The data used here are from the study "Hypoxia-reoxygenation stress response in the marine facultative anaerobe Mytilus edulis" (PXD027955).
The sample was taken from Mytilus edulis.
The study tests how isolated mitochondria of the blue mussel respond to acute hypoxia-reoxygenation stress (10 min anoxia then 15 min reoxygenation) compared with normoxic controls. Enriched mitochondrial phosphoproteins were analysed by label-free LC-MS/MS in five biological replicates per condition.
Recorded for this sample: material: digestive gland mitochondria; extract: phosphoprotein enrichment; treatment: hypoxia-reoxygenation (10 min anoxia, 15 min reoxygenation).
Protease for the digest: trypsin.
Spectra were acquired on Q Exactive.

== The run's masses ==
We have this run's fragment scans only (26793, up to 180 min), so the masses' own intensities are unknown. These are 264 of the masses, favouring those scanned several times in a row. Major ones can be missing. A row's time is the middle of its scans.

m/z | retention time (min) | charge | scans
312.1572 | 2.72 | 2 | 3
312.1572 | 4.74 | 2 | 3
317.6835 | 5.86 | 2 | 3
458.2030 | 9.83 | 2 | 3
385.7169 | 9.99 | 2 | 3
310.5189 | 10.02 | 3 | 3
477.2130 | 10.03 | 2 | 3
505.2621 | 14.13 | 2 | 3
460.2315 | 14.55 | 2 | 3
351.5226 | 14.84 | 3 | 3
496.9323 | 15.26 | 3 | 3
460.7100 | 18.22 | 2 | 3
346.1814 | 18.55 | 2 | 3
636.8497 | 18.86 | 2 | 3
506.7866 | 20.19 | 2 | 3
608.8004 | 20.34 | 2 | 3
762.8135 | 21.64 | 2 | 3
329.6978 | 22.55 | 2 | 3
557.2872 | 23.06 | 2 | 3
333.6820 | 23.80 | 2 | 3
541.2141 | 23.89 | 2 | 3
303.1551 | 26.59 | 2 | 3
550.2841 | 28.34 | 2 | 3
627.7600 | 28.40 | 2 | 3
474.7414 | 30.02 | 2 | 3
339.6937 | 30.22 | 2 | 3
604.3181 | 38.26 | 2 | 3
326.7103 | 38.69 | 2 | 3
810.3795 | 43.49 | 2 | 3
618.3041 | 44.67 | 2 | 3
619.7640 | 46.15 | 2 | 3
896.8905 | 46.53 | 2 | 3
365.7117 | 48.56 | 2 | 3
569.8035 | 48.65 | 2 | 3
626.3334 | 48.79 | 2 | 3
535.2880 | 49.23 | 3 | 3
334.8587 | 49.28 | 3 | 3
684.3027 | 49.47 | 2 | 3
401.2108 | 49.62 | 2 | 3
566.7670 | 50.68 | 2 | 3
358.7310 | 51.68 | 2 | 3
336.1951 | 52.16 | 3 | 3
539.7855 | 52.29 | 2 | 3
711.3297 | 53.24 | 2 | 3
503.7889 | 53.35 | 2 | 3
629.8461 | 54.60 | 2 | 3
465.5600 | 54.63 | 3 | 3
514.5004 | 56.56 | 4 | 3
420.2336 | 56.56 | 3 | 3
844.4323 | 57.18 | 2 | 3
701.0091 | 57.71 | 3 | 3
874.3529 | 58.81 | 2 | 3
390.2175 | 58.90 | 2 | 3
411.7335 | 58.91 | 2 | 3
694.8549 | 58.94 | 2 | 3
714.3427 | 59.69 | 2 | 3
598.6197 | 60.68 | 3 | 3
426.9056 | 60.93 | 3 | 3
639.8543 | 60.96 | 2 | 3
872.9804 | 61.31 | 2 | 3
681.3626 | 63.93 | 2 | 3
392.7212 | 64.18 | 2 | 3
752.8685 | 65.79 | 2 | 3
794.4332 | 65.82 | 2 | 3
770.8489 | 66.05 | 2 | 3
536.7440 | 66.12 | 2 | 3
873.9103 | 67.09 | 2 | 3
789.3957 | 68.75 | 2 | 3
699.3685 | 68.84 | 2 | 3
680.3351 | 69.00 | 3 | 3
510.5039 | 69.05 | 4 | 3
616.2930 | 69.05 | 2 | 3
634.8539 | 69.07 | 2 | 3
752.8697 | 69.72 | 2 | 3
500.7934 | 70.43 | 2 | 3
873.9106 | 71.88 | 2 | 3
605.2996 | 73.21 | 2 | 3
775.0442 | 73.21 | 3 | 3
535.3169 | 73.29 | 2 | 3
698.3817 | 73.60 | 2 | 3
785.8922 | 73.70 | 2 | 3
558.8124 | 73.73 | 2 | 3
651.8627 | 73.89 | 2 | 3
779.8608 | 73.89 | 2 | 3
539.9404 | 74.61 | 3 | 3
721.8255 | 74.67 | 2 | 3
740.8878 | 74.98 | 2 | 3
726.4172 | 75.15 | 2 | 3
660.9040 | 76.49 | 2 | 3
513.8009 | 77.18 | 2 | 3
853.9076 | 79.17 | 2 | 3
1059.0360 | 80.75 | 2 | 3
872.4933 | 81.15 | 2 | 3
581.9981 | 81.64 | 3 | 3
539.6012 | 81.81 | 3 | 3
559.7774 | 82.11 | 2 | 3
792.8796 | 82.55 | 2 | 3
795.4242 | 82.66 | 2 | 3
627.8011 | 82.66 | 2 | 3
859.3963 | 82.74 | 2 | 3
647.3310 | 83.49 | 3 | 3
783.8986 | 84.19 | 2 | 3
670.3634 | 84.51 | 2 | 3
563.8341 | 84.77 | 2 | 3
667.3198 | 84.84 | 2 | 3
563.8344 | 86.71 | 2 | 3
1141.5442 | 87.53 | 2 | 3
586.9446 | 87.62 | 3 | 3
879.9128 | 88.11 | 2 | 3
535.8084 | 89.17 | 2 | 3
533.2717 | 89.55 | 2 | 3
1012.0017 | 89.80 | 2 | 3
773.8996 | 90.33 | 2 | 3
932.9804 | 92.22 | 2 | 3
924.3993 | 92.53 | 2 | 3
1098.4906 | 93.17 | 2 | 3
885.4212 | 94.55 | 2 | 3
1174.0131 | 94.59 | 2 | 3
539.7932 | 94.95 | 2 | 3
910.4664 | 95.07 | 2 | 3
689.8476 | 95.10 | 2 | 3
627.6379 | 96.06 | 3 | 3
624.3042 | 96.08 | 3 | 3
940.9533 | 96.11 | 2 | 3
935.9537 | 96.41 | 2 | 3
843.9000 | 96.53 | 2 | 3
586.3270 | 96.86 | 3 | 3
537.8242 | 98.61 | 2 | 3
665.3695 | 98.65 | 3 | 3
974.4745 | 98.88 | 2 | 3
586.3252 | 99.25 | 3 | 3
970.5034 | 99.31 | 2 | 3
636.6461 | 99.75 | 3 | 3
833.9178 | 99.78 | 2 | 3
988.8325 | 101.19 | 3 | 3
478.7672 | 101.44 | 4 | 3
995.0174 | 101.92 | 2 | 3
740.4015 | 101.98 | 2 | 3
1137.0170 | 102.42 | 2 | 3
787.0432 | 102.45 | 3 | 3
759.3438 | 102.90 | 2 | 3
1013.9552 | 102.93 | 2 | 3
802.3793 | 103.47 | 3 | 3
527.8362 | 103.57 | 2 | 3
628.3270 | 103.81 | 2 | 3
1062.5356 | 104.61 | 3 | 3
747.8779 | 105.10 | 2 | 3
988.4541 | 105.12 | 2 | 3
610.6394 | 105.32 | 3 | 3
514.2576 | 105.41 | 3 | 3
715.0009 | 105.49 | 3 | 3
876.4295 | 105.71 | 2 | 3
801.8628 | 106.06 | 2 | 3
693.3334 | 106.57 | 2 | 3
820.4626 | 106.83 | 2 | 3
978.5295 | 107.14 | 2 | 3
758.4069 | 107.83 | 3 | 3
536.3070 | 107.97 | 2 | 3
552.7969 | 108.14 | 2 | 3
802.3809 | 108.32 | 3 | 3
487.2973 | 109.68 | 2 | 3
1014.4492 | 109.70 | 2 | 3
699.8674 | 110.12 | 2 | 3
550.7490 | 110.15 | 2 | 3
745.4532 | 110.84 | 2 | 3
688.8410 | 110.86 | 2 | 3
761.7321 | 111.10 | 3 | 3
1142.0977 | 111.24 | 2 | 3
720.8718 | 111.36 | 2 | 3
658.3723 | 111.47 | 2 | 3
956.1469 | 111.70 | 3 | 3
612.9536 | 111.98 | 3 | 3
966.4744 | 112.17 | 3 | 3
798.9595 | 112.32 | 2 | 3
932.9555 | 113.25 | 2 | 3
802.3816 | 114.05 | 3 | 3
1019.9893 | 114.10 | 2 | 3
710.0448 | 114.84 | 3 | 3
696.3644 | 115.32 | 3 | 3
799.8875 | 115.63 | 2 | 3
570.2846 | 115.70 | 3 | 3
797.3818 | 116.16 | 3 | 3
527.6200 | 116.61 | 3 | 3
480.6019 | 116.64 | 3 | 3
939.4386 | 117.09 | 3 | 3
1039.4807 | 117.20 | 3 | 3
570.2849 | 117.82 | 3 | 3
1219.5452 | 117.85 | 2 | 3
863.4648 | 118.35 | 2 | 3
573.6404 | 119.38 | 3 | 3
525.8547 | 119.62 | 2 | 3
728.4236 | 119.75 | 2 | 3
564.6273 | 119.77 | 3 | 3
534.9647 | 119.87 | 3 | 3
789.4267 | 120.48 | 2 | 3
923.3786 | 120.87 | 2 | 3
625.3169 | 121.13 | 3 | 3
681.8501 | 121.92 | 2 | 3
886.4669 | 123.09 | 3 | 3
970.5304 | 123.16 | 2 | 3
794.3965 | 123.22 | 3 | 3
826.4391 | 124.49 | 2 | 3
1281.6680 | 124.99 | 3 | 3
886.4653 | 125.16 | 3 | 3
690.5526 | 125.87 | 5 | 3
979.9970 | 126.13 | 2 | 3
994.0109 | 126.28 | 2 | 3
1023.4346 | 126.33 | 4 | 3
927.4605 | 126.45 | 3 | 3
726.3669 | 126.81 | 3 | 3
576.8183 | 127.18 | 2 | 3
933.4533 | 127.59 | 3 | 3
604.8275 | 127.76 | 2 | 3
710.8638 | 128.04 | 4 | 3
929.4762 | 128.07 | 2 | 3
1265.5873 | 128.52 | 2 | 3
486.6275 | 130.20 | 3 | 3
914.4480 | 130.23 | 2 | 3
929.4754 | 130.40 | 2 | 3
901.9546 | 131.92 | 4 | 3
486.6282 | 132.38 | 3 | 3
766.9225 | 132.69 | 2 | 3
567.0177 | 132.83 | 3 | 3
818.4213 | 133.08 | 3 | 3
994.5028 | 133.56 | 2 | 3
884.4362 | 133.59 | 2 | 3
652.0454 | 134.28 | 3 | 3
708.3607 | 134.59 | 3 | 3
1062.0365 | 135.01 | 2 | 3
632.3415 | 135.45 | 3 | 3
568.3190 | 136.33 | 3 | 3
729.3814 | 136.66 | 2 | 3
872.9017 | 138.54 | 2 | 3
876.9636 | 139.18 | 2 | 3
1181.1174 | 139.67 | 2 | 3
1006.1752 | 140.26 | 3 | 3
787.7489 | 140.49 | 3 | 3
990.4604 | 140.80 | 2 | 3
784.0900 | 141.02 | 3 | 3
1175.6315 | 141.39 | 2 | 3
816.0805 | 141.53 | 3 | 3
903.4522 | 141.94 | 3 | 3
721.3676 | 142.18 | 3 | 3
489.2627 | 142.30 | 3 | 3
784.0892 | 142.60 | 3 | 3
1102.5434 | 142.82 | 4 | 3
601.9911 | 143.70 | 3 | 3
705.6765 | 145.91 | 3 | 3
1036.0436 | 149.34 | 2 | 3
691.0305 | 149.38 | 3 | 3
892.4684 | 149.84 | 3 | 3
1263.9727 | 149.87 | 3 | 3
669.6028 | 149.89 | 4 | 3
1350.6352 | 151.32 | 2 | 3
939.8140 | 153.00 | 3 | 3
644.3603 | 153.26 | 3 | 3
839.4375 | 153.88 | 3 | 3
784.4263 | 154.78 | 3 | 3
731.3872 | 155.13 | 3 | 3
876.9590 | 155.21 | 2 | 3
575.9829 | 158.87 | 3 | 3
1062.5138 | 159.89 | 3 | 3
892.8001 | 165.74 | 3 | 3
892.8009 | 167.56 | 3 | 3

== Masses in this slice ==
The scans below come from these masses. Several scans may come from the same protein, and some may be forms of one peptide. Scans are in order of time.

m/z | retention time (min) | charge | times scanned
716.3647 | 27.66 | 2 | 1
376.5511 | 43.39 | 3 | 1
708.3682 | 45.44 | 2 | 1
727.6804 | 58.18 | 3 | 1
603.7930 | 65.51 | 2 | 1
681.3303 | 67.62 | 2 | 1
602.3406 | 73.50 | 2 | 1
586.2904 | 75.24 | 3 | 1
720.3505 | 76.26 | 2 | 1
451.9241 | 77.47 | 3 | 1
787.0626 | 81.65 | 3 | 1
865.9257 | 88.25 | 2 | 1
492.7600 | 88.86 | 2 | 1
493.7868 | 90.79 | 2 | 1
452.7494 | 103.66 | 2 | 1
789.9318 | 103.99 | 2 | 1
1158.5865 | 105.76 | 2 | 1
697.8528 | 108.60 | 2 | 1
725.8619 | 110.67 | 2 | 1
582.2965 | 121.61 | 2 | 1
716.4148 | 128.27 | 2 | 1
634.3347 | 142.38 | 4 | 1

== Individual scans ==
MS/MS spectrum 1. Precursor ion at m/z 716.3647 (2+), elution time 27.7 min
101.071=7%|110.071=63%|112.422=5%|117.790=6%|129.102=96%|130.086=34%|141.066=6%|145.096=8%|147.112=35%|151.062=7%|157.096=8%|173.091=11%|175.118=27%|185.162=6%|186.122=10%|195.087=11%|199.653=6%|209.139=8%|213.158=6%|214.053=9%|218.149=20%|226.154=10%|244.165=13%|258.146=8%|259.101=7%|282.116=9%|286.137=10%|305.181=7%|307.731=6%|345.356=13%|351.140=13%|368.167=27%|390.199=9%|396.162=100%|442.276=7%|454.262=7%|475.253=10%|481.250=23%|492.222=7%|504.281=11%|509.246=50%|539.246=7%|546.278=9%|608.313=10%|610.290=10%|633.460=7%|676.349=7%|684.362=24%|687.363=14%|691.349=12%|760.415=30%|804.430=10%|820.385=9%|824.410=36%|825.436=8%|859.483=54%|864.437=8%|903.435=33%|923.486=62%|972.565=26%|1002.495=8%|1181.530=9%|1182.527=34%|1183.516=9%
Leading candidate: NSGHIVTIASM(ox)SAK (0.99)
From: Short-chain dehydrogenase/reductase 3 (MEDL_43176, A0A8S3TJ33)
Annotated peaks:
110.071: imm H
129.102: y(1)-H2O
130.086: y(1)-NH3
147.112: y(1)
185.162: internal-IV-CO
195.087: internal-GH
213.158: internal-IV
218.149: y(2)
259.101: b(3)
282.116: internal-SGH
305.181: y(3)
368.167: a(4)
396.162: b(4)
475.253: y(5)-CH4SO
481.250: a(5)
492.222: b(5)-NH3
509.246: b(5)
539.246: y(5)
608.313: b(6)
610.290: y(6)
684.362: p-CH4SO^2
691.349: b(7)-H2O
760.415: y(8)-CH4SO
804.430: b(8)-H2O
824.410: y(8)
859.483: y(9)-CH4SO
923.486: y(9)
972.565: y(10)-CH4SO

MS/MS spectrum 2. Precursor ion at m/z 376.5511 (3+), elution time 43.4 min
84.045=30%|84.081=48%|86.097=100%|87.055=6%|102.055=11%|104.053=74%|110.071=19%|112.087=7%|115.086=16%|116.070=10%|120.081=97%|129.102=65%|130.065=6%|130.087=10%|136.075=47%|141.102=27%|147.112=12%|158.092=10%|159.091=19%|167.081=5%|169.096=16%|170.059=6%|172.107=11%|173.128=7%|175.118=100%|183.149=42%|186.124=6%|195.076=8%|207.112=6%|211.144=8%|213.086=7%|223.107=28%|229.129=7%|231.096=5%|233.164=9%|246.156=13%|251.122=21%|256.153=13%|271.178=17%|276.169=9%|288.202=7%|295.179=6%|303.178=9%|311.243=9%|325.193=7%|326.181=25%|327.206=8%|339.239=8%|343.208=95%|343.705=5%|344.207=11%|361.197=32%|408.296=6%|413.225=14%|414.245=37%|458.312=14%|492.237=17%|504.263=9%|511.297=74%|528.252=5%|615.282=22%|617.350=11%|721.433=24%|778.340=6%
Leading candidate: MFKPIPAPAR (0.99)
From: Eukaryotic translation initiation factor 3 subunit H (MEDL_46888, A0A8S3TZM4)
Annotated peaks:
84.081: imm K-NH3
86.097: imm L/I
104.053: imm M
112.087: imm R-NH3
120.081: imm F
141.102: internal-PA-CO
158.092: y(1)-NH3
169.096: internal-PA
172.107: y(3)^2
175.118: y(1)
183.149: internal-PI-CO
211.144: internal-PI
229.129: y(2)-NH3
246.156: y(2)
251.122: a(2)
256.153: y(5)^2
276.169: internal-FK
326.181: y(3)-NH3
339.239: internal-KPI
343.208: y(3)
414.245: y(4)
504.263: b(4)
511.297: y(5)
617.350: b(5)
721.433: y(7)

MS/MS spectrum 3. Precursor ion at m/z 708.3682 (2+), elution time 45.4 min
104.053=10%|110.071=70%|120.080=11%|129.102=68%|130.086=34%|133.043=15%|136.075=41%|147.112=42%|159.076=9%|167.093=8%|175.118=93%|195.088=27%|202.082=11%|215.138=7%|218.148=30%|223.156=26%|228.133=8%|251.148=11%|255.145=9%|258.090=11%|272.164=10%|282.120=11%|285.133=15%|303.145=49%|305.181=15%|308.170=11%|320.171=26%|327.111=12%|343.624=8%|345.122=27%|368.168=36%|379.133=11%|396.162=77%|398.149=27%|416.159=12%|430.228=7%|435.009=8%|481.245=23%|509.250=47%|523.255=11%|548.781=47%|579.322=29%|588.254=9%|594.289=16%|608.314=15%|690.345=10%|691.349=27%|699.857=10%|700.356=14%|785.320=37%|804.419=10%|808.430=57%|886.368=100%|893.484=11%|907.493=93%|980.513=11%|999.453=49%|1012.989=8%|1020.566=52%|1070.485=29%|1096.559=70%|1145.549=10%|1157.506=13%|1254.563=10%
Against scan 1, this peptide measures about 15.99 Da lighter. Shared peaks include scan 1's b(4), b(5), b(6), y(1), y(2) and y(3). Shifted by that mass: that scan's y(5) to 523.255, y(6) to 594.289, y(8) to 808.430, y(9) to 907.493.
Leading candidate: NSGHIVTIASMSAK (0.99)
From: Short-chain dehydrogenase/reductase 3 (MEDL_43176, A0A8S3TJ33)
Annotated peaks:
104.053: imm M
110.071: imm H
129.102: y(1)-H2O
130.086: y(1)-NH3
147.112: y(1)
159.076: internal-AS
167.093: internal-GH-CO
195.088: internal-GH
202.082: b(2)
215.138: internal-TI
218.148: y(2)
223.156: internal-HI-CO
251.148: internal-HI
282.120: internal-SGH
305.181: y(3)
308.170: internal-GHI
368.168: a(4)
379.133: b(4)-NH3
396.162: b(4)
509.250: b(5)
523.255: y(5)
579.322: y(11)^2
594.289: y(6)
608.314: b(6)
690.345: y(7)-NH3
691.349: b(7)-H2O
699.857: p-NH3^2
700.356: p-NH3^2 isotope
808.430: y(8)
893.484: b(9)
907.493: y(9)
980.513: b(10)
1020.566: y(10)

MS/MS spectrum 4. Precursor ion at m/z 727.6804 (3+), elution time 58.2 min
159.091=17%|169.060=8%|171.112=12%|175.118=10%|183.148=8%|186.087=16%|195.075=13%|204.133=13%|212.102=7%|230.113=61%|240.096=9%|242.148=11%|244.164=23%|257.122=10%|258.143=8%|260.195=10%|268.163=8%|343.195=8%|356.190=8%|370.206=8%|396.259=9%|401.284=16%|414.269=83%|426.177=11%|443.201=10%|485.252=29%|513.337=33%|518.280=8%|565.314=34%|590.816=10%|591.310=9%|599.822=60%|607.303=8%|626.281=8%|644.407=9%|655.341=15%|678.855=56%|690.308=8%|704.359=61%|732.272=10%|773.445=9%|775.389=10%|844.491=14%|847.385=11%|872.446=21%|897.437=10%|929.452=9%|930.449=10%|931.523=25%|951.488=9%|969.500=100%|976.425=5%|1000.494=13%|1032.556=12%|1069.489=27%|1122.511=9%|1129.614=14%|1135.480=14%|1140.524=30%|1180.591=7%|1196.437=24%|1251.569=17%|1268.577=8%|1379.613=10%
Leading candidate: TQIQQWQQAGDNQHELEK (0.90)
From: Signal transducer and activator of transcription (MEDL_1427, A0A8S3PW93)
Annotated peaks:
159.091: imm W
212.102: b(2)-H2O
230.113: b(2)
257.122: internal-QAG
258.143: y(2)-H2O
343.195: b(3)
370.206: internal-QIQ
443.201: internal-QQW
518.280: y(4)
626.281: y(11)-NH3^2
655.341: y(5)
690.308: y(12)-NH3^2
847.385: y(14)-NH3^2
897.437: y(7)
1069.489: y(9)
1122.511: y(10)-H2O
1140.524: y(10)
1251.569: y(11)-NH3
1268.577: y(11)
1379.613: y(12)-NH3
Apparently also in the isolation window: AVGQEPPAPPSEFK (2+, m/z 727.37): b(2) 171.112, b(4) 356.190, y(5) 607.303, y(6) 704.359, y(8) 872.446, y(9) 969.500

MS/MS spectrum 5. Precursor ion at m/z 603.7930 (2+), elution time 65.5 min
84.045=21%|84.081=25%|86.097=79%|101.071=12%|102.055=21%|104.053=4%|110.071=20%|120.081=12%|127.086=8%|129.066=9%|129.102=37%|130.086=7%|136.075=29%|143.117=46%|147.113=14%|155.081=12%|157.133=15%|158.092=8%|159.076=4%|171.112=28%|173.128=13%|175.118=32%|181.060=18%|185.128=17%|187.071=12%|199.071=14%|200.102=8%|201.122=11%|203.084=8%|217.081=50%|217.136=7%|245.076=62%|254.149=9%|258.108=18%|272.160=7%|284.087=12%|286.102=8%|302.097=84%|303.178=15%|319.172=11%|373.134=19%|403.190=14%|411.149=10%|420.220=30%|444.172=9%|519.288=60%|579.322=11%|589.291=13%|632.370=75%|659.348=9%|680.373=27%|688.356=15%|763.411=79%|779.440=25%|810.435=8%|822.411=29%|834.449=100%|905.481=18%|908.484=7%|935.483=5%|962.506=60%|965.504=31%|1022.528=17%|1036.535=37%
Leading candidate: DEGAAMIVTGSR (0.99)
From: UspA domain-containing protein (MEDL_14595, A0A8S3QZ01)
Annotated peaks:
84.045: imm E-H2O
86.097: imm L/I
101.071: internal-GA-CO
102.055: imm E
104.053: imm M
129.066: internal-GA
158.092: y(1)-NH3
159.076: internal-TG
173.128: internal-VT-CO
175.118: y(1)
187.071: internal-EG
200.102: internal-GAA
201.122: internal-VT
203.084: internal-AM
217.081: a(2)
245.076: b(2)
258.108: internal-EGA
284.087: b(3)-H2O
302.097: b(3)
319.172: y(3)
373.134: b(4)
403.190: y(4)-NH3
420.220: y(4)
444.172: b(5)
519.288: y(5)
632.370: y(6)
763.411: y(7)
834.449: y(8)
905.481: y(9)
962.506: y(10)
Apparently also in the isolation window: AVAGEVTFTGVR (2+, m/z 603.83): b(2) 171.112, y(5) 579.322, y(6) 680.373, y(7) 779.440, y(8) 908.484, y(9) 965.504, y(10) 1036.535

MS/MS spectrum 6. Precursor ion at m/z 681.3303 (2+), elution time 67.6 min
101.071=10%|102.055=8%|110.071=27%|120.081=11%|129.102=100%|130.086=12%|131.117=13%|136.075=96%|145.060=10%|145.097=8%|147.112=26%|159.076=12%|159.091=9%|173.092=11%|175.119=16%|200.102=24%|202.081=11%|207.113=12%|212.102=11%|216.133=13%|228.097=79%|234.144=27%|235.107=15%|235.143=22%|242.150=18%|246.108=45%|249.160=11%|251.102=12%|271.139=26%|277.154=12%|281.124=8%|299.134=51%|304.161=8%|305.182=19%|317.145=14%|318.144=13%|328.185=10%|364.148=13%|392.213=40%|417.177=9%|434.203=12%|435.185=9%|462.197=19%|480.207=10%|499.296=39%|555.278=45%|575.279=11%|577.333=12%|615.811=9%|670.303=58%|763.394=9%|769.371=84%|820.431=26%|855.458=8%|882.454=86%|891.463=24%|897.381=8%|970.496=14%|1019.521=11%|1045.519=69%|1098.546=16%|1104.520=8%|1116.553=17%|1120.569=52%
Leading candidate: SGTAYLVDYSASK (0.99)
From: Short-chain dehydrogenase/reductase 3 (MEDL_43176, A0A8S3TJ33)
Annotated peaks:
129.102: y(1)-H2O
130.086: y(1)-NH3
136.075: imm Y
145.060: b(2)
145.097: internal-TA-CO
147.112: y(1)
159.076: internal-GT
173.092: internal-TA
207.113: internal-AY-CO
216.133: y(2)-H2O
228.097: b(3)-H2O
234.144: y(2)
235.107: internal-AY
246.108: b(3)
249.160: internal-YL-CO
251.102: internal-YS
277.154: internal-YL
299.134: b(4)-H2O
305.182: y(3)
317.145: b(4)
328.185: internal-LVD
392.213: y(4)
462.197: b(5)-H2O
480.207: b(5)
555.278: y(5)
575.279: b(6)-H2O
670.303: y(6)
769.371: y(7)
882.454: y(8)
1045.519: y(9)
1098.546: y(10)-H2O
1116.553: y(10)

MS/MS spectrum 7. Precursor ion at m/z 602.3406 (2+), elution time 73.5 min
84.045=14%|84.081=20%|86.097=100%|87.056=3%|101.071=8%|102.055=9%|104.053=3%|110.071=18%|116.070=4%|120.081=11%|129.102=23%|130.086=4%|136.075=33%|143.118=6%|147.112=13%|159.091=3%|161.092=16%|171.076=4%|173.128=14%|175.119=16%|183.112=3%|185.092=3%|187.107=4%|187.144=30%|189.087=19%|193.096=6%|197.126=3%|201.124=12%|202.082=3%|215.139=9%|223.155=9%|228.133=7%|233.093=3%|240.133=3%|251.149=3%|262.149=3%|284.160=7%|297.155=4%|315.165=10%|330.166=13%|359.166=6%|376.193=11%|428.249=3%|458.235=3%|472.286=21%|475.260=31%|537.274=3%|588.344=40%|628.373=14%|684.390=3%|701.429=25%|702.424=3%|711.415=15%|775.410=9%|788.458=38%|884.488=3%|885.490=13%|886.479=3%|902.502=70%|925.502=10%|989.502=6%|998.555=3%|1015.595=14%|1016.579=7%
Leading candidate: TSINSLLVNSR (0.99)
From: Peroxisomal ATPase PEX1 (MEDL_33243, A0A8S3SNT2)
Annotated peaks:
86.097: imm L/I
87.056: imm N
161.092: a(2)
171.076: b(2)-H2O
173.128: internal-SI-CO
175.119: y(1)
183.112: internal-SI-H2O
189.087: b(2)
201.124: internal-SI
202.082: internal-NS
228.133: internal-IN
262.149: y(2)
284.160: b(3)-H2O
297.155: internal-SIN-H2O
315.165: internal-SIN
359.166: y(3)-NH3
376.193: y(3)
428.249: internal-INSL
458.235: y(4)-NH3
475.260: y(4)
588.344: y(5)
701.429: y(6)
788.458: y(7)
884.488: y(8)-H2O
902.502: y(8)
925.502: b(9)-NH3
998.555: y(9)-NH3
1015.595: y(9)

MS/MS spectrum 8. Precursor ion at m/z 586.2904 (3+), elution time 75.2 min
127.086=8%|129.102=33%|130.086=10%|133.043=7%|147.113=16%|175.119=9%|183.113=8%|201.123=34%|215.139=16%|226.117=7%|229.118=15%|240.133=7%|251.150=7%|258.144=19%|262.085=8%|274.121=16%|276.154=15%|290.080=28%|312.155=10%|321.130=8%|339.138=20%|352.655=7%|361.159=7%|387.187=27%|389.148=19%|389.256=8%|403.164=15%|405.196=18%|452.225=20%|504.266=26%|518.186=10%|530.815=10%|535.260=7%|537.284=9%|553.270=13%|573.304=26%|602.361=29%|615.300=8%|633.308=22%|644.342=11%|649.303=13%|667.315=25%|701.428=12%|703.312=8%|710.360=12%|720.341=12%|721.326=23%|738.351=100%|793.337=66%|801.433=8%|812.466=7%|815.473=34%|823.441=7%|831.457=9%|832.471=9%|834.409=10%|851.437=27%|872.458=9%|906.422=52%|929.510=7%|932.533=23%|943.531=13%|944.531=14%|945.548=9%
Leading candidate: NSHLTNALLC(cam)EVEEK (0.99)
From: Eukaryotic translation initiation factor 3 subunit H (MEDL_46888, A0A8S3TZM4)
Annotated peaks:
129.102: y(1)-H2O
130.086: y(1)-NH3
133.043: imm C(cam)
147.113: y(1)
215.139: internal-LT
251.150: internal-HL
258.144: y(2)-H2O
262.085: internal-C(cam)E-CO
274.121: internal-LC(cam)
276.154: y(2)
290.080: internal-C(cam)E
321.130: b(3)-H2O
339.138: b(3)
387.187: y(3)-H2O
389.148: internal-C(cam)EV
403.164: internal-LC(cam)E
405.196: y(3)
452.225: b(4)
504.266: y(4)
535.260: b(5)-H2O
553.270: b(5)
615.300: y(5)-H2O
633.308: y(5)
649.303: b(6)-H2O
667.315: b(6)
710.360: a(7)
720.341: b(7)-H2O
721.326: b(7)-NH3
738.351: b(7)
793.337: y(6)
823.441: a(8)
834.409: b(8)-NH3
851.437: b(8)
906.422: y(7)
Apparently also in the isolation window: DLQNVNVTLR (2+, m/z 586.33): y(1) 175.119, b(2) 229.118, y(5) 602.361, y(6) 701.428, y(7) 815.473, y(8) 943.531

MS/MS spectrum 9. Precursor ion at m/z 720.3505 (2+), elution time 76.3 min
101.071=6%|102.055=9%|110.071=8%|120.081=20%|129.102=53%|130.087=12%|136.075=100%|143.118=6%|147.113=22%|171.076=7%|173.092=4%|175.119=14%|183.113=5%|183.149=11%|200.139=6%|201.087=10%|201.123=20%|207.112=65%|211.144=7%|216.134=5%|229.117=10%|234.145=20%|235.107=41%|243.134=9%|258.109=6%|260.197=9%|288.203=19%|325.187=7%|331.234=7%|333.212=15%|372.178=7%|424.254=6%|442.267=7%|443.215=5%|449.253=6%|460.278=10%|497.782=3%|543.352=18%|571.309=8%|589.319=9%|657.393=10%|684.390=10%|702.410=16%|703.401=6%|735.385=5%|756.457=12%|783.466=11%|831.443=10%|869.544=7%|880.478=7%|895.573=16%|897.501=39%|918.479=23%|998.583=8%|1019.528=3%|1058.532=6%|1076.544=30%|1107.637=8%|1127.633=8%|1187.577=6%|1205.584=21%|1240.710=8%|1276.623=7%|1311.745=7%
Leading candidate: YAEGTSELEEAIK (0.99)
From: TGM1 (MEDL_25319, A0A8S3RWN7)
Annotated peaks:
102.055: imm E
129.102: y(1)-H2O
130.087: y(1)-NH3
136.075: imm Y
147.113: y(1)
173.092: internal-AE-CO
201.087: internal-AE
207.112: a(2)
235.107: b(2)
243.134: internal-EL
258.109: internal-AEG
260.197: y(2)
331.234: y(3)
372.178: internal-ELE
442.267: y(4)-H2O
443.215: internal-LEEA
460.278: y(4)
571.309: y(5)-H2O
589.319: y(5)
684.390: y(6)-H2O
702.410: y(6)
831.443: y(7)
918.479: y(8)
1019.528: y(9)
1058.532: y(10)-H2O
1076.544: y(10)
1187.577: y(11)-H2O
1205.584: y(11)
1276.623: y(12)

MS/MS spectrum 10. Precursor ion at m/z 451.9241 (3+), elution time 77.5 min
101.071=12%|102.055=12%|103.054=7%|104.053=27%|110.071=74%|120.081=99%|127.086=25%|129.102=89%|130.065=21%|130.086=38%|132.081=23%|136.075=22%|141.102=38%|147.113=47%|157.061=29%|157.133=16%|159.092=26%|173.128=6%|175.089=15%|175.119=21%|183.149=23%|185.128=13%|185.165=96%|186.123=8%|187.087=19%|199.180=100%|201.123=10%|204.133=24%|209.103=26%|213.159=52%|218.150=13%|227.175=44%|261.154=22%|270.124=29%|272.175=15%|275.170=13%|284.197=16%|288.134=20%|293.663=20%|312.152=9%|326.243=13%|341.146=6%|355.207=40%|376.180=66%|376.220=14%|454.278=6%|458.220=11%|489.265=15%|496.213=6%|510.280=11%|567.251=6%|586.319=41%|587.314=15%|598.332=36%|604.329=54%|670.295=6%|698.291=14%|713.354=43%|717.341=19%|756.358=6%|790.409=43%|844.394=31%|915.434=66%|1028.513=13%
Leading candidate: IIVIAMDGSVHAK (0.99)
From: UspA domain-containing protein (MEDL_14595, A0A8S3QZ01)
Annotated peaks:
104.053: imm M
110.071: imm H
129.102: y(1)-H2O
130.086: y(1)-NH3
147.113: y(1)
199.180: a(2)
201.123: y(2)-NH3
218.150: y(2)
227.175: b(2)
284.197: internal-VIA
326.243: b(3)
355.207: y(3)
454.278: y(4)
458.220: y(9)^2
598.332: y(6)
604.329: b(12)^2
713.354: y(7)
844.394: y(8)
915.434: y(9)
1028.513: y(10)

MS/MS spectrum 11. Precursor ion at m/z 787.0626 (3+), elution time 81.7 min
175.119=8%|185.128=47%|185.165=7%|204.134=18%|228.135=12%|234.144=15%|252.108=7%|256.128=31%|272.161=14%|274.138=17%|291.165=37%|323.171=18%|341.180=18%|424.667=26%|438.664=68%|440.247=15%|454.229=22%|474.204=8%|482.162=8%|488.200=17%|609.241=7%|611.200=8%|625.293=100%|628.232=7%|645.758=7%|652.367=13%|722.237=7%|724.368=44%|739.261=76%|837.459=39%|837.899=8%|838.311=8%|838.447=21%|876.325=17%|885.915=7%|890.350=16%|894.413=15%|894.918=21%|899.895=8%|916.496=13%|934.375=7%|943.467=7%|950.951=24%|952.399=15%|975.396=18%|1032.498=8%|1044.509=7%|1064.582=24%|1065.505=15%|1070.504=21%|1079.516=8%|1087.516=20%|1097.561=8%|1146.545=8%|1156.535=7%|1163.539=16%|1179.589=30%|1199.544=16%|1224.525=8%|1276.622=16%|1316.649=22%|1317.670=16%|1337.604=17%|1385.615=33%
Leading candidate: AISSVINNNEHDGGILVGNYSGK with an M+1 precursor (0.98)
From: TGM1 (MEDL_25319, A0A8S3RWN7)
Annotated peaks:
185.128: b(2)
204.134: y(2)
228.135: internal-IN
272.161: b(3)
274.138: y(3)-NH3
291.165: y(3)
341.180: b(4)-H2O
440.247: b(5)-H2O
454.229: y(4)
625.293: y(6)
724.368: y(7)
837.459: y(8)
885.915: y(17)-NH3^2
894.413: y(17)^2
894.918: y(17)^2 isotope
950.951: y(18)^2
1064.582: y(11)
1087.516: y(21)^2
1179.589: b(11)
1316.649: y(13)

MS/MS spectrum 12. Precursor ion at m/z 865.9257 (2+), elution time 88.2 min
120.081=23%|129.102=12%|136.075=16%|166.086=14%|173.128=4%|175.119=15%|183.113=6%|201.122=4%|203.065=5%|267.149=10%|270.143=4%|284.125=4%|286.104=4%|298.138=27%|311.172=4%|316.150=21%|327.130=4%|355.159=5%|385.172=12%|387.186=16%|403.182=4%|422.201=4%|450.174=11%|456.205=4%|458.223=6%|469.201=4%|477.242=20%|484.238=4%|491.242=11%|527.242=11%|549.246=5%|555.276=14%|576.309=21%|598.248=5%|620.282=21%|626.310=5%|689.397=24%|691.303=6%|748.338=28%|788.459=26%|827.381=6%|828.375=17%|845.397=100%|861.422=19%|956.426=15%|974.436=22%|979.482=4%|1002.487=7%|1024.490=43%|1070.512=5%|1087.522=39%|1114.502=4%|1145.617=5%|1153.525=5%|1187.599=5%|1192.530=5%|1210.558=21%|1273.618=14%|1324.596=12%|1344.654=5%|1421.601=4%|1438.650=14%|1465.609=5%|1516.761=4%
Leading candidate: DSLAASVLEPGAENETK (0.99)
From: TGM1 (MEDL_25319, A0A8S3RWN7)
Annotated peaks:
129.102: y(1)-H2O
173.128: internal-SL-CO
183.113: internal-SL-H2O
201.122: internal-SL
203.065: b(2)
298.138: b(3)-H2O
316.150: b(3)
355.159: internal-EPGA
387.186: b(4)
458.223: b(5)
469.201: internal-PGAEN
491.242: y(4)
527.242: b(6)-H2O
620.282: y(5)
626.310: b(7)-H2O
748.338: y(7)
827.381: y(8)-H2O
828.375: y(8)-NH3
845.397: y(8)
956.426: y(9)-H2O
974.436: y(9)
1087.522: y(10)
1273.618: y(12)
1344.654: y(13)

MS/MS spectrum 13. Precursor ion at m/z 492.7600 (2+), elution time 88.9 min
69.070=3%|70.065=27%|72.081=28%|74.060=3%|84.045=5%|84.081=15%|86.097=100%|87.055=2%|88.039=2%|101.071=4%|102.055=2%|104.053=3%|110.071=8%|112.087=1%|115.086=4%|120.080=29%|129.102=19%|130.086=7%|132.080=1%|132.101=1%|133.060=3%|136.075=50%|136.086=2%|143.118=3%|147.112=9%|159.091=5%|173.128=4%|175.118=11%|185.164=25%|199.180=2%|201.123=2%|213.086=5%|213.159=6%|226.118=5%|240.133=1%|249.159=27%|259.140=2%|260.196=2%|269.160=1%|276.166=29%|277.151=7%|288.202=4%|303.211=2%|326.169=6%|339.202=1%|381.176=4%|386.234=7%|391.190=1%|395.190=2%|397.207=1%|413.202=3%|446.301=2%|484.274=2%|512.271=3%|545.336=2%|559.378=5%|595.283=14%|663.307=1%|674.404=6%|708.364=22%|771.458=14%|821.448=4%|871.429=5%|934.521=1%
Leading candidate: LYLGFDTR (0.99)
From: TGM1 (MEDL_25319, A0A8S3RWN7)
Annotated peaks:
74.060: imm T
86.097: imm L/I
88.039: imm D
112.087: imm R-NH3
120.080: imm F
136.075: imm Y
175.118: y(1)
249.159: a(2)
259.140: b(2)-H2O
276.166: y(2)
277.151: b(2)
391.190: y(3)
595.283: y(5)
708.364: y(6)
871.429: y(7)

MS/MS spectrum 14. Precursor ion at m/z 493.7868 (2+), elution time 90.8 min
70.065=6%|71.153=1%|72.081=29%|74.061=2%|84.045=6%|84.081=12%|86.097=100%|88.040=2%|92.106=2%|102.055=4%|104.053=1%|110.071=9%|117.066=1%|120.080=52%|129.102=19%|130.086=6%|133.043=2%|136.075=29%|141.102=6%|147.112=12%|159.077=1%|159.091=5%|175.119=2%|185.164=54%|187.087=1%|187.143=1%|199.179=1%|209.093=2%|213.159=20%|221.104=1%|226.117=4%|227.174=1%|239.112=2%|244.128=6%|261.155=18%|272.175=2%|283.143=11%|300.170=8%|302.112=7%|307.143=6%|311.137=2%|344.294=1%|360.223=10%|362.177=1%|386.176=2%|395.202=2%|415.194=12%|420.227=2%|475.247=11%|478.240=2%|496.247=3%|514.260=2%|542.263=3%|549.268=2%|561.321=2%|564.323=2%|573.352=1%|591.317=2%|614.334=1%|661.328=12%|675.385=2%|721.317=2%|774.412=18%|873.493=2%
Leading candidate: LVLWDVNK (0.99)
From: Short-chain dehydrogenase/reductase 3 (MEDL_43176, A0A8S3TJ33)
Annotated peaks:
72.081: imm V
84.081: imm K-NH3
86.097: imm L/I
88.040: imm D
129.102: y(1)-H2O
130.086: y(1)-NH3
147.112: y(1)
159.091: imm W
185.164: a(2)
213.159: b(2)
244.128: y(2)-NH3
261.155: y(2)
272.175: internal-LW-CO
300.170: internal-LW
302.112: internal-WD
360.223: y(3)
415.194: internal-LWD
475.247: y(4)
661.328: y(5)
774.412: y(6)

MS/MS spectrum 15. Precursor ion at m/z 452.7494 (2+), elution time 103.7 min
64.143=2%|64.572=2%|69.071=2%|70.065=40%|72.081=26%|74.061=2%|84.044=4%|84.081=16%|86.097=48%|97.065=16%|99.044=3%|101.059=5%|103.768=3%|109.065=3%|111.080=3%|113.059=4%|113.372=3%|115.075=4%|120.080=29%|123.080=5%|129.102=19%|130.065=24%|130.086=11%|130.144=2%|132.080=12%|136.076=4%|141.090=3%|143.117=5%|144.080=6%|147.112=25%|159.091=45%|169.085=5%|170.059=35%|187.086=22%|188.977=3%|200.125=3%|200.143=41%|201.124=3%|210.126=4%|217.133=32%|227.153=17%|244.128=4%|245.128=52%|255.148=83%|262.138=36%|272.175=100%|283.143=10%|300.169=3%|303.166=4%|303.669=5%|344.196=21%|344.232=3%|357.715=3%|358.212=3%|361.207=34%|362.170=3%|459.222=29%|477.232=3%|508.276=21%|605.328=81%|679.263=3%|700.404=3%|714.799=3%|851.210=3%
Leading candidate: WLPFVDK (0.99)
From: ABC-type glutathione-S-conjugate transporter (MEDL_54967, A0A8S3UKN4)
Annotated peaks:
70.065: imm P
72.081: imm V
84.081: imm K-NH3
86.097: imm L/I
120.080: imm F
129.102: y(1)-H2O
130.086: y(1)-NH3
147.112: y(1)
159.091: imm W
217.133: internal-PF-CO
244.128: y(2)-H2O
245.128: internal-PF
262.138: y(2)
272.175: a(2)
300.169: b(2)
303.166: y(5)^2
344.196: internal-PFV
358.212: internal-LPF
361.207: y(3)
362.170: internal-FVD
459.222: internal-PFVD
508.276: y(4)
605.328: y(5)
700.404: y(6)-H2O

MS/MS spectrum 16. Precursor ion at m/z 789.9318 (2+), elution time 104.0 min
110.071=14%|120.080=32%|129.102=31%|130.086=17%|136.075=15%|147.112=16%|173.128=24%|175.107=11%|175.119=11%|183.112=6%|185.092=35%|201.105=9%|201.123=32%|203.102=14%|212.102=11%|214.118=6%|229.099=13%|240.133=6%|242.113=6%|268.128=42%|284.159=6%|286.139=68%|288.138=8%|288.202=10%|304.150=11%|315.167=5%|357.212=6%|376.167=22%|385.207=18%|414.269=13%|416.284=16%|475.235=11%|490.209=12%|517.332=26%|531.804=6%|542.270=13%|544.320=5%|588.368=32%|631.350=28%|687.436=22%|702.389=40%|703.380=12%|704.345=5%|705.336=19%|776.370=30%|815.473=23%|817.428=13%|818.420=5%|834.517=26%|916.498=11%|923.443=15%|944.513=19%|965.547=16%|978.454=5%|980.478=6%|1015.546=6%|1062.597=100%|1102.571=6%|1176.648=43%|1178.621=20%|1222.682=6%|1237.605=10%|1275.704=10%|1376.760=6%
Leading candidate: TTTVNPMFVATGLVK (0.99)
From: Short-chain dehydrogenase/reductase 3 (MEDL_43176, A0A8S3TJ33)
Annotated peaks:
120.080: imm F
129.102: y(1)-H2O
130.086: y(1)-NH3
147.112: y(1)
173.128: internal-TV-CO
175.107: a(2)
183.112: internal-TV-H2O
185.092: b(2)-H2O
201.105: internal-PM-CO
201.123: internal-TV
203.102: b(2)
212.102: internal-NP
214.118: internal-VN
229.099: internal-PM
286.139: b(3)-H2O
304.150: b(3)
315.167: internal-TVN
376.167: internal-PMF
385.207: b(4)-H2O
416.284: y(4)
475.235: internal-PMFV
490.209: internal-NPMF
517.332: y(5)
531.804: y(10)^2
588.368: y(6)
687.436: y(7)
834.517: y(8)
965.547: y(9)
1062.597: y(10)
1176.648: y(11)
1275.704: y(12)
1376.760: y(13)

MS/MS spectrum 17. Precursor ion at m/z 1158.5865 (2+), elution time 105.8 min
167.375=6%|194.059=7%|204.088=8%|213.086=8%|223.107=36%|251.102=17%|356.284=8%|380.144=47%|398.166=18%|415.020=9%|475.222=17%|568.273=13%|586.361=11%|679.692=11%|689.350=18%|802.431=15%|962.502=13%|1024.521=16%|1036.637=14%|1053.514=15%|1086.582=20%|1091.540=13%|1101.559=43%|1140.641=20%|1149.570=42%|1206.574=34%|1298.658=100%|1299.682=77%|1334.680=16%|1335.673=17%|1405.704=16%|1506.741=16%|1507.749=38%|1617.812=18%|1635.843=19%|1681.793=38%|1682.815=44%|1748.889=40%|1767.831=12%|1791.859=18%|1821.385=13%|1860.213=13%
Leading candidate: NPGEGIIQ(deam)TAKDEGAAMIVTGSR (0.80); NPGEGIIQTAKDEGAAMIVTGSR with an M+1 precursor (0.10)
From: UspA domain-containing protein (MEDL_14595, A0A8S3QZ01)
Annotated peaks for the first candidate:
398.166: b(4)
568.273: b(6)
962.502: y(10)
1024.521: y(20)^2
1091.540: y(11)
1101.559: y(22)^2
1149.570: p-H2O^2
1206.574: y(12)
1334.680: y(13)
1335.673: y(13) isotope
1405.704: y(14)
1506.741: y(15)
1617.812: y(16)-H2O
1748.889: y(17)

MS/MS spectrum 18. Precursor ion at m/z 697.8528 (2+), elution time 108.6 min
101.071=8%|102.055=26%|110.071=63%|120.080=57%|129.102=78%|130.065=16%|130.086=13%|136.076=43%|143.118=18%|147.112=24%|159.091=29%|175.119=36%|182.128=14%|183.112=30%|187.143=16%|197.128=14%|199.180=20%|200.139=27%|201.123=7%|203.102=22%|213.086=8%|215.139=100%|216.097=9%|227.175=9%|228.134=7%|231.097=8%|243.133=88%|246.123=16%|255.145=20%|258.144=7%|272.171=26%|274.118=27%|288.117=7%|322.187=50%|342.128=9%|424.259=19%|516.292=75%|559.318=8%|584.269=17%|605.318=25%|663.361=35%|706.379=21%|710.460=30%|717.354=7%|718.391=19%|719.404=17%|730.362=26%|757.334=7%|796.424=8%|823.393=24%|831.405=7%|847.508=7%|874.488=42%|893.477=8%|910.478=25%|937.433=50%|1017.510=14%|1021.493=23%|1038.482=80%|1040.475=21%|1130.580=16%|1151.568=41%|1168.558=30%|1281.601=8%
Leading candidate: LEITNC(cam)FPFPR with an M+1 precursor (0.99)
From: Eukaryotic translation initiation factor 3 subunit H (MEDL_46888, A0A8S3TZM4)
Annotated peaks:
102.055: imm E
120.080: imm F
175.119: y(1)
215.139: a(2)
243.133: b(2)
255.145: y(2)-NH3
272.171: y(2)
516.292: y(4)
663.361: y(5)
823.393: y(6)
937.433: y(7)
1038.482: y(8)
1151.568: y(9)

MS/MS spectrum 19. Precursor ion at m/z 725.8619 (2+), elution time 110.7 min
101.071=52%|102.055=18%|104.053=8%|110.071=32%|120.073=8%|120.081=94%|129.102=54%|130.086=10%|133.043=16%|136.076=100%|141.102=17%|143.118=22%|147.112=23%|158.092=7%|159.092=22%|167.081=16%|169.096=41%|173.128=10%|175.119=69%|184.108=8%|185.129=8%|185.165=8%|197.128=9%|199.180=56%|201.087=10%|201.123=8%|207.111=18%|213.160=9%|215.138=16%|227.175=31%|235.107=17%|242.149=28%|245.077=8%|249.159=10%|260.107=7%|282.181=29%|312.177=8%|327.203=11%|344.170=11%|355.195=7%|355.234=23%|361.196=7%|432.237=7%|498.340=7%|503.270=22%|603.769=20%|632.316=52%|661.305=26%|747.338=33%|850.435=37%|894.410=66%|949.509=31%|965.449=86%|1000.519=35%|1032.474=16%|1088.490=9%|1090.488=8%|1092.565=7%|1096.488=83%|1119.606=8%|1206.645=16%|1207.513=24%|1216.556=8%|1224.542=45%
Leading candidate: ILQMAFDEAAWR (0.99)
From: Peroxisomal ATPase PEX1 (MEDL_33243, A0A8S3SNT2)
Annotated peaks:
101.071: imm Q
102.055: imm E
104.053: imm M
120.081: imm F
158.092: y(1)-NH3
159.092: imm W
175.119: y(1)
199.180: a(2)
201.087: internal-EA
227.175: b(2)
242.149: internal-LQ
245.077: internal-DE
260.107: internal-QM
344.170: y(2)-NH3
355.234: b(3)
361.196: y(2)
432.237: y(3)
503.270: y(4)
603.769: y(10)-H2O^2
632.316: y(5)
747.338: y(6)
894.410: y(7)
965.449: y(8)
1096.488: y(9)
1207.513: y(10)-NH3
1224.542: y(10)

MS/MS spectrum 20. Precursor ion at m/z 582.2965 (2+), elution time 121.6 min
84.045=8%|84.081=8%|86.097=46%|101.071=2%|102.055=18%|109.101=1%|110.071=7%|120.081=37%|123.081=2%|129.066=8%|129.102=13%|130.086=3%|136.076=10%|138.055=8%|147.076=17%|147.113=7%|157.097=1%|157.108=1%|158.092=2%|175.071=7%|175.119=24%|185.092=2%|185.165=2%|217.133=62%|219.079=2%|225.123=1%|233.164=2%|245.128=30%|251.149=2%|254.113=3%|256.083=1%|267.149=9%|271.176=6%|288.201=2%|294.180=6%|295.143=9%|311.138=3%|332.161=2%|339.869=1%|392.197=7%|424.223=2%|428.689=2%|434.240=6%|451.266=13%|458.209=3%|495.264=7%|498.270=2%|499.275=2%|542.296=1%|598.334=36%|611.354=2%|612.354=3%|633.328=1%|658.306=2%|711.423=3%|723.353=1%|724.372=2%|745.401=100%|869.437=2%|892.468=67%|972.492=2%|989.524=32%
Leading candidate: SSPFFFYLR (0.99)
From: ATPeVS1 (MEDL_45737, A0A8S3TRM7)
Annotated peaks:
86.097: imm L/I
120.081: imm F
136.076: imm Y
147.076: a(2)
157.097: internal-SP-CO
157.108: y(1)-H2O
158.092: y(1)-NH3
175.071: b(2)
175.119: y(1)
185.092: internal-SP
217.133: internal-PF-CO
245.128: internal-PF
254.113: b(3)-H2O
267.149: internal-FF-CO
271.176: y(2)-NH3
288.201: y(2)
295.143: internal-FF
311.138: internal-FY
332.161: internal-SPF
392.197: internal-PFF
424.223: internal-FYL
434.240: y(3)-NH3
451.266: y(3)
458.209: internal-FFY
495.264: y(7)^2
598.334: y(4)
745.401: y(5)
892.468: y(6)
972.492: y(7)-NH3
989.524: y(7)

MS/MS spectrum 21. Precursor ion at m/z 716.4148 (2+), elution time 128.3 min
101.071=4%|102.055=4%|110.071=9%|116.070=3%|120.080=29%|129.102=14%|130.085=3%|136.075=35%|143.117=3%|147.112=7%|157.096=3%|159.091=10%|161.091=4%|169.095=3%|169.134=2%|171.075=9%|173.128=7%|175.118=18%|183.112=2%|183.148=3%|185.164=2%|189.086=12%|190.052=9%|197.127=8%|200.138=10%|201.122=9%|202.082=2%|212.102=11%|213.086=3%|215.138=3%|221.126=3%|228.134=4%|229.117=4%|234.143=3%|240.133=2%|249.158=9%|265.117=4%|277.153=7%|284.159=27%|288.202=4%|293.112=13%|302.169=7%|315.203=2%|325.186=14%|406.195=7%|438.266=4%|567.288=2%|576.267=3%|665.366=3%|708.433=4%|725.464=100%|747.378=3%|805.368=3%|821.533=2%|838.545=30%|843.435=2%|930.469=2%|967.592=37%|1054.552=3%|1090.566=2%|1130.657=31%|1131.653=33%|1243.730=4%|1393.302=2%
Leading candidate: TSLYEIPNLILR (0.99)
From: TGM1 (MEDL_25319, A0A8S3RWN7)
Annotated peaks:
102.055: imm E
136.075: imm Y
161.091: a(2)
171.075: b(2)-H2O
173.128: internal-SL-CO
175.118: y(1)
183.112: internal-SL-H2O
189.086: b(2)
200.138: internal-NL-CO
201.122: internal-SL
212.102: internal-PN
228.134: internal-NL
249.158: internal-LY-CO
265.117: internal-YE-CO
277.153: internal-LY
284.159: b(3)-H2O
288.202: y(2)
293.112: internal-YE
302.169: b(3)
325.186: internal-IPN
406.195: internal-LYE
438.266: internal-IPNL
576.267: b(5)-H2O
708.433: y(6)-NH3
725.464: y(6)
821.533: y(7)-NH3
838.545: y(7)
967.592: y(8)
1130.657: y(9)
1131.653: y(9) isotope
1243.730: y(10)

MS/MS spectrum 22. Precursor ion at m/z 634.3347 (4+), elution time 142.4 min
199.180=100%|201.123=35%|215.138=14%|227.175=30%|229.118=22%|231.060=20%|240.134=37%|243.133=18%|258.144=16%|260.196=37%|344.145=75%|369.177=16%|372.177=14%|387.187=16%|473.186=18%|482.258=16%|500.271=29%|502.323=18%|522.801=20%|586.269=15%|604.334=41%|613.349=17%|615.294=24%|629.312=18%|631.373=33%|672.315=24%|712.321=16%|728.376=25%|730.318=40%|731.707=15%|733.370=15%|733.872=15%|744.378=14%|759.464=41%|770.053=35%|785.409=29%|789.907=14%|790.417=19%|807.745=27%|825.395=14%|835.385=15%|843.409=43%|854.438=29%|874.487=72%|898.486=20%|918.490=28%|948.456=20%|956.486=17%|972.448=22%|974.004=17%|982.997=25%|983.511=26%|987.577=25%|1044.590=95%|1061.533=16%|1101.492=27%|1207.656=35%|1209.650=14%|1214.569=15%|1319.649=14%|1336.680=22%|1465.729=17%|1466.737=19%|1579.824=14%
Leading candidate: ILDDIEKEIEEYGLDKEEILK (0.75); something else (0.25)
Annotated peaks:
199.180: a(2)
201.123: internal-LD-CO
215.138: internal-IE-CO
227.175: b(2)
229.118: internal-LD
231.060: internal-DD
240.134: internal-EK-H2O
243.133: internal-IE
258.144: internal-EK
260.196: y(2)
344.145: internal-LDD
369.177: internal-EKE-H2O
372.177: internal-EIE
387.187: internal-EKE
473.186: internal-DDIE
500.271: internal-IEKE
502.323: y(4)
522.801: y(9)^2
604.334: y(10)^2
613.349: y(5)-H2O
631.373: y(5)
731.707: y(18)^3
733.370: y(12)^2
733.872: y(12)^2 isotope
759.464: y(6)
770.053: y(19)^3
789.907: y(13)^2
807.745: y(20)^3
854.438: y(14)^2
874.487: y(7)
918.490: y(15)^2
956.486: b(8)
974.004: y(16)-H2O^2
982.997: y(16)^2
987.577: y(8)
1044.590: y(9)
1207.656: y(10)
1319.649: y(11)-NH3
1336.680: y(11)
1465.729: y(12)
1466.737: y(12) isotope

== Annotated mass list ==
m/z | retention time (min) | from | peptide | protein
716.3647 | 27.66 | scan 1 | NSGHIVTIASM(ox)SAK | Short-chain dehydrogenase/reductase 3 (A0A8S3TJ33)
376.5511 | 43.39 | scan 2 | MFKPIPAPAR | Eukaryotic translation initiation factor 3 subunit H (A0A8S3TZM4)
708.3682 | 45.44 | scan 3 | NSGHIVTIASMSAK | Short-chain dehydrogenase/reductase 3 (A0A8S3TJ33)
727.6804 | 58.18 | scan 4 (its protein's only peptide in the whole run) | TQIQQWQQAGDNQHELEK | Signal transducer and activator of transcription (A0A8S3PW93) (rests on one peptide)
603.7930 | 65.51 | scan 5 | DEGAAMIVTGSR | UspA domain-containing protein (A0A8S3QZ01)
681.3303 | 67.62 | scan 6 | SGTAYLVDYSASK | Short-chain dehydrogenase/reductase 3 (A0A8S3TJ33)
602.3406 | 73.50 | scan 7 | TSINSLLVNSR | Peroxisomal ATPase PEX1 (A0A8S3SNT2)
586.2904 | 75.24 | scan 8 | NSHLTNALLC(cam)EVEEK | Eukaryotic translation initiation factor 3 subunit H (A0A8S3TZM4)
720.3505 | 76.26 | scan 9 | YAEGTSELEEAIK | TGM1 (A0A8S3RWN7)
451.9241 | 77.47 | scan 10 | IIVIAMDGSVHAK | UspA domain-containing protein (A0A8S3QZ01)
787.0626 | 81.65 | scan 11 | AISSVINNNEHDGGILVGNYSGK with an M+1 precursor | TGM1 (A0A8S3RWN7)
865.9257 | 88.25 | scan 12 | DSLAASVLEPGAENETK | TGM1 (A0A8S3RWN7)
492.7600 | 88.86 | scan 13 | LYLGFDTR | TGM1 (A0A8S3RWN7)
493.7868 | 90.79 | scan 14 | LVLWDVNK | Short-chain dehydrogenase/reductase 3 (A0A8S3TJ33)
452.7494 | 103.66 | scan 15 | WLPFVDK | ABC-type glutathione-S-conjugate transporter (A0A8S3UKN4)
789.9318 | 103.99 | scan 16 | TTTVNPMFVATGLVK | Short-chain dehydrogenase/reductase 3 (A0A8S3TJ33)
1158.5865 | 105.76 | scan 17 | NPGEGIIQ(deam)TAKDEGAAMIVTGSR (uncertain) | UspA domain-containing protein (A0A8S3QZ01)
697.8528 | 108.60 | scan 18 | LEITNC(cam)FPFPR with an M+1 precursor | Eukaryotic translation initiation factor 3 subunit H (A0A8S3TZM4)
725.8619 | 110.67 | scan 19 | ILQMAFDEAAWR | Peroxisomal ATPase PEX1 (A0A8S3SNT2)
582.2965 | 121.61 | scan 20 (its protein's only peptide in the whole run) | SSPFFFYLR | ATPeVS1 (A0A8S3TRM7) (rests on one peptide)
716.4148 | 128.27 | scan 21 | TSLYEIPNLILR | TGM1 (A0A8S3RWN7)
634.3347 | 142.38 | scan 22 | ILDDIEKEIEEYGLDKEEILK (uncertain) | -

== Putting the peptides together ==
- Scans 1, 3, 6, 14 and 16: 4 peptides of Short-chain dehydrogenase/reductase 3 (MEDL_43176, A0A8S3TJ33). These scans cover residues 68-75, 168-194 and 218-232 of its 297 residues.
- Scans 2, 8 and 18: 3 peptides of Eukaryotic translation initiation factor 3 subunit H (MEDL_46888, A0A8S3TZM4). These scans cover residues 52-62, 182-196 and 279-288 of its 329 residues.
- Scans 5, 10 and 17: 3 peptides of UspA domain-containing protein (MEDL_14595, A0A8S3QZ01). These scans cover residues 15-27 and 112-134 of its 166 residues.
- Scans 7 and 19: 2 peptides of Peroxisomal ATPase PEX1 (MEDL_33243, A0A8S3SNT2). These scans cover residues 698-709 and 771-781 of its 1286 residues.
- Scans 9, 11, 12, 13 and 21: 5 peptides of TGM1 (MEDL_25319, A0A8S3RWN7). These scans cover residues 29-40, 227-249, 388-395, 449-461 and 533-549 of its 696 residues.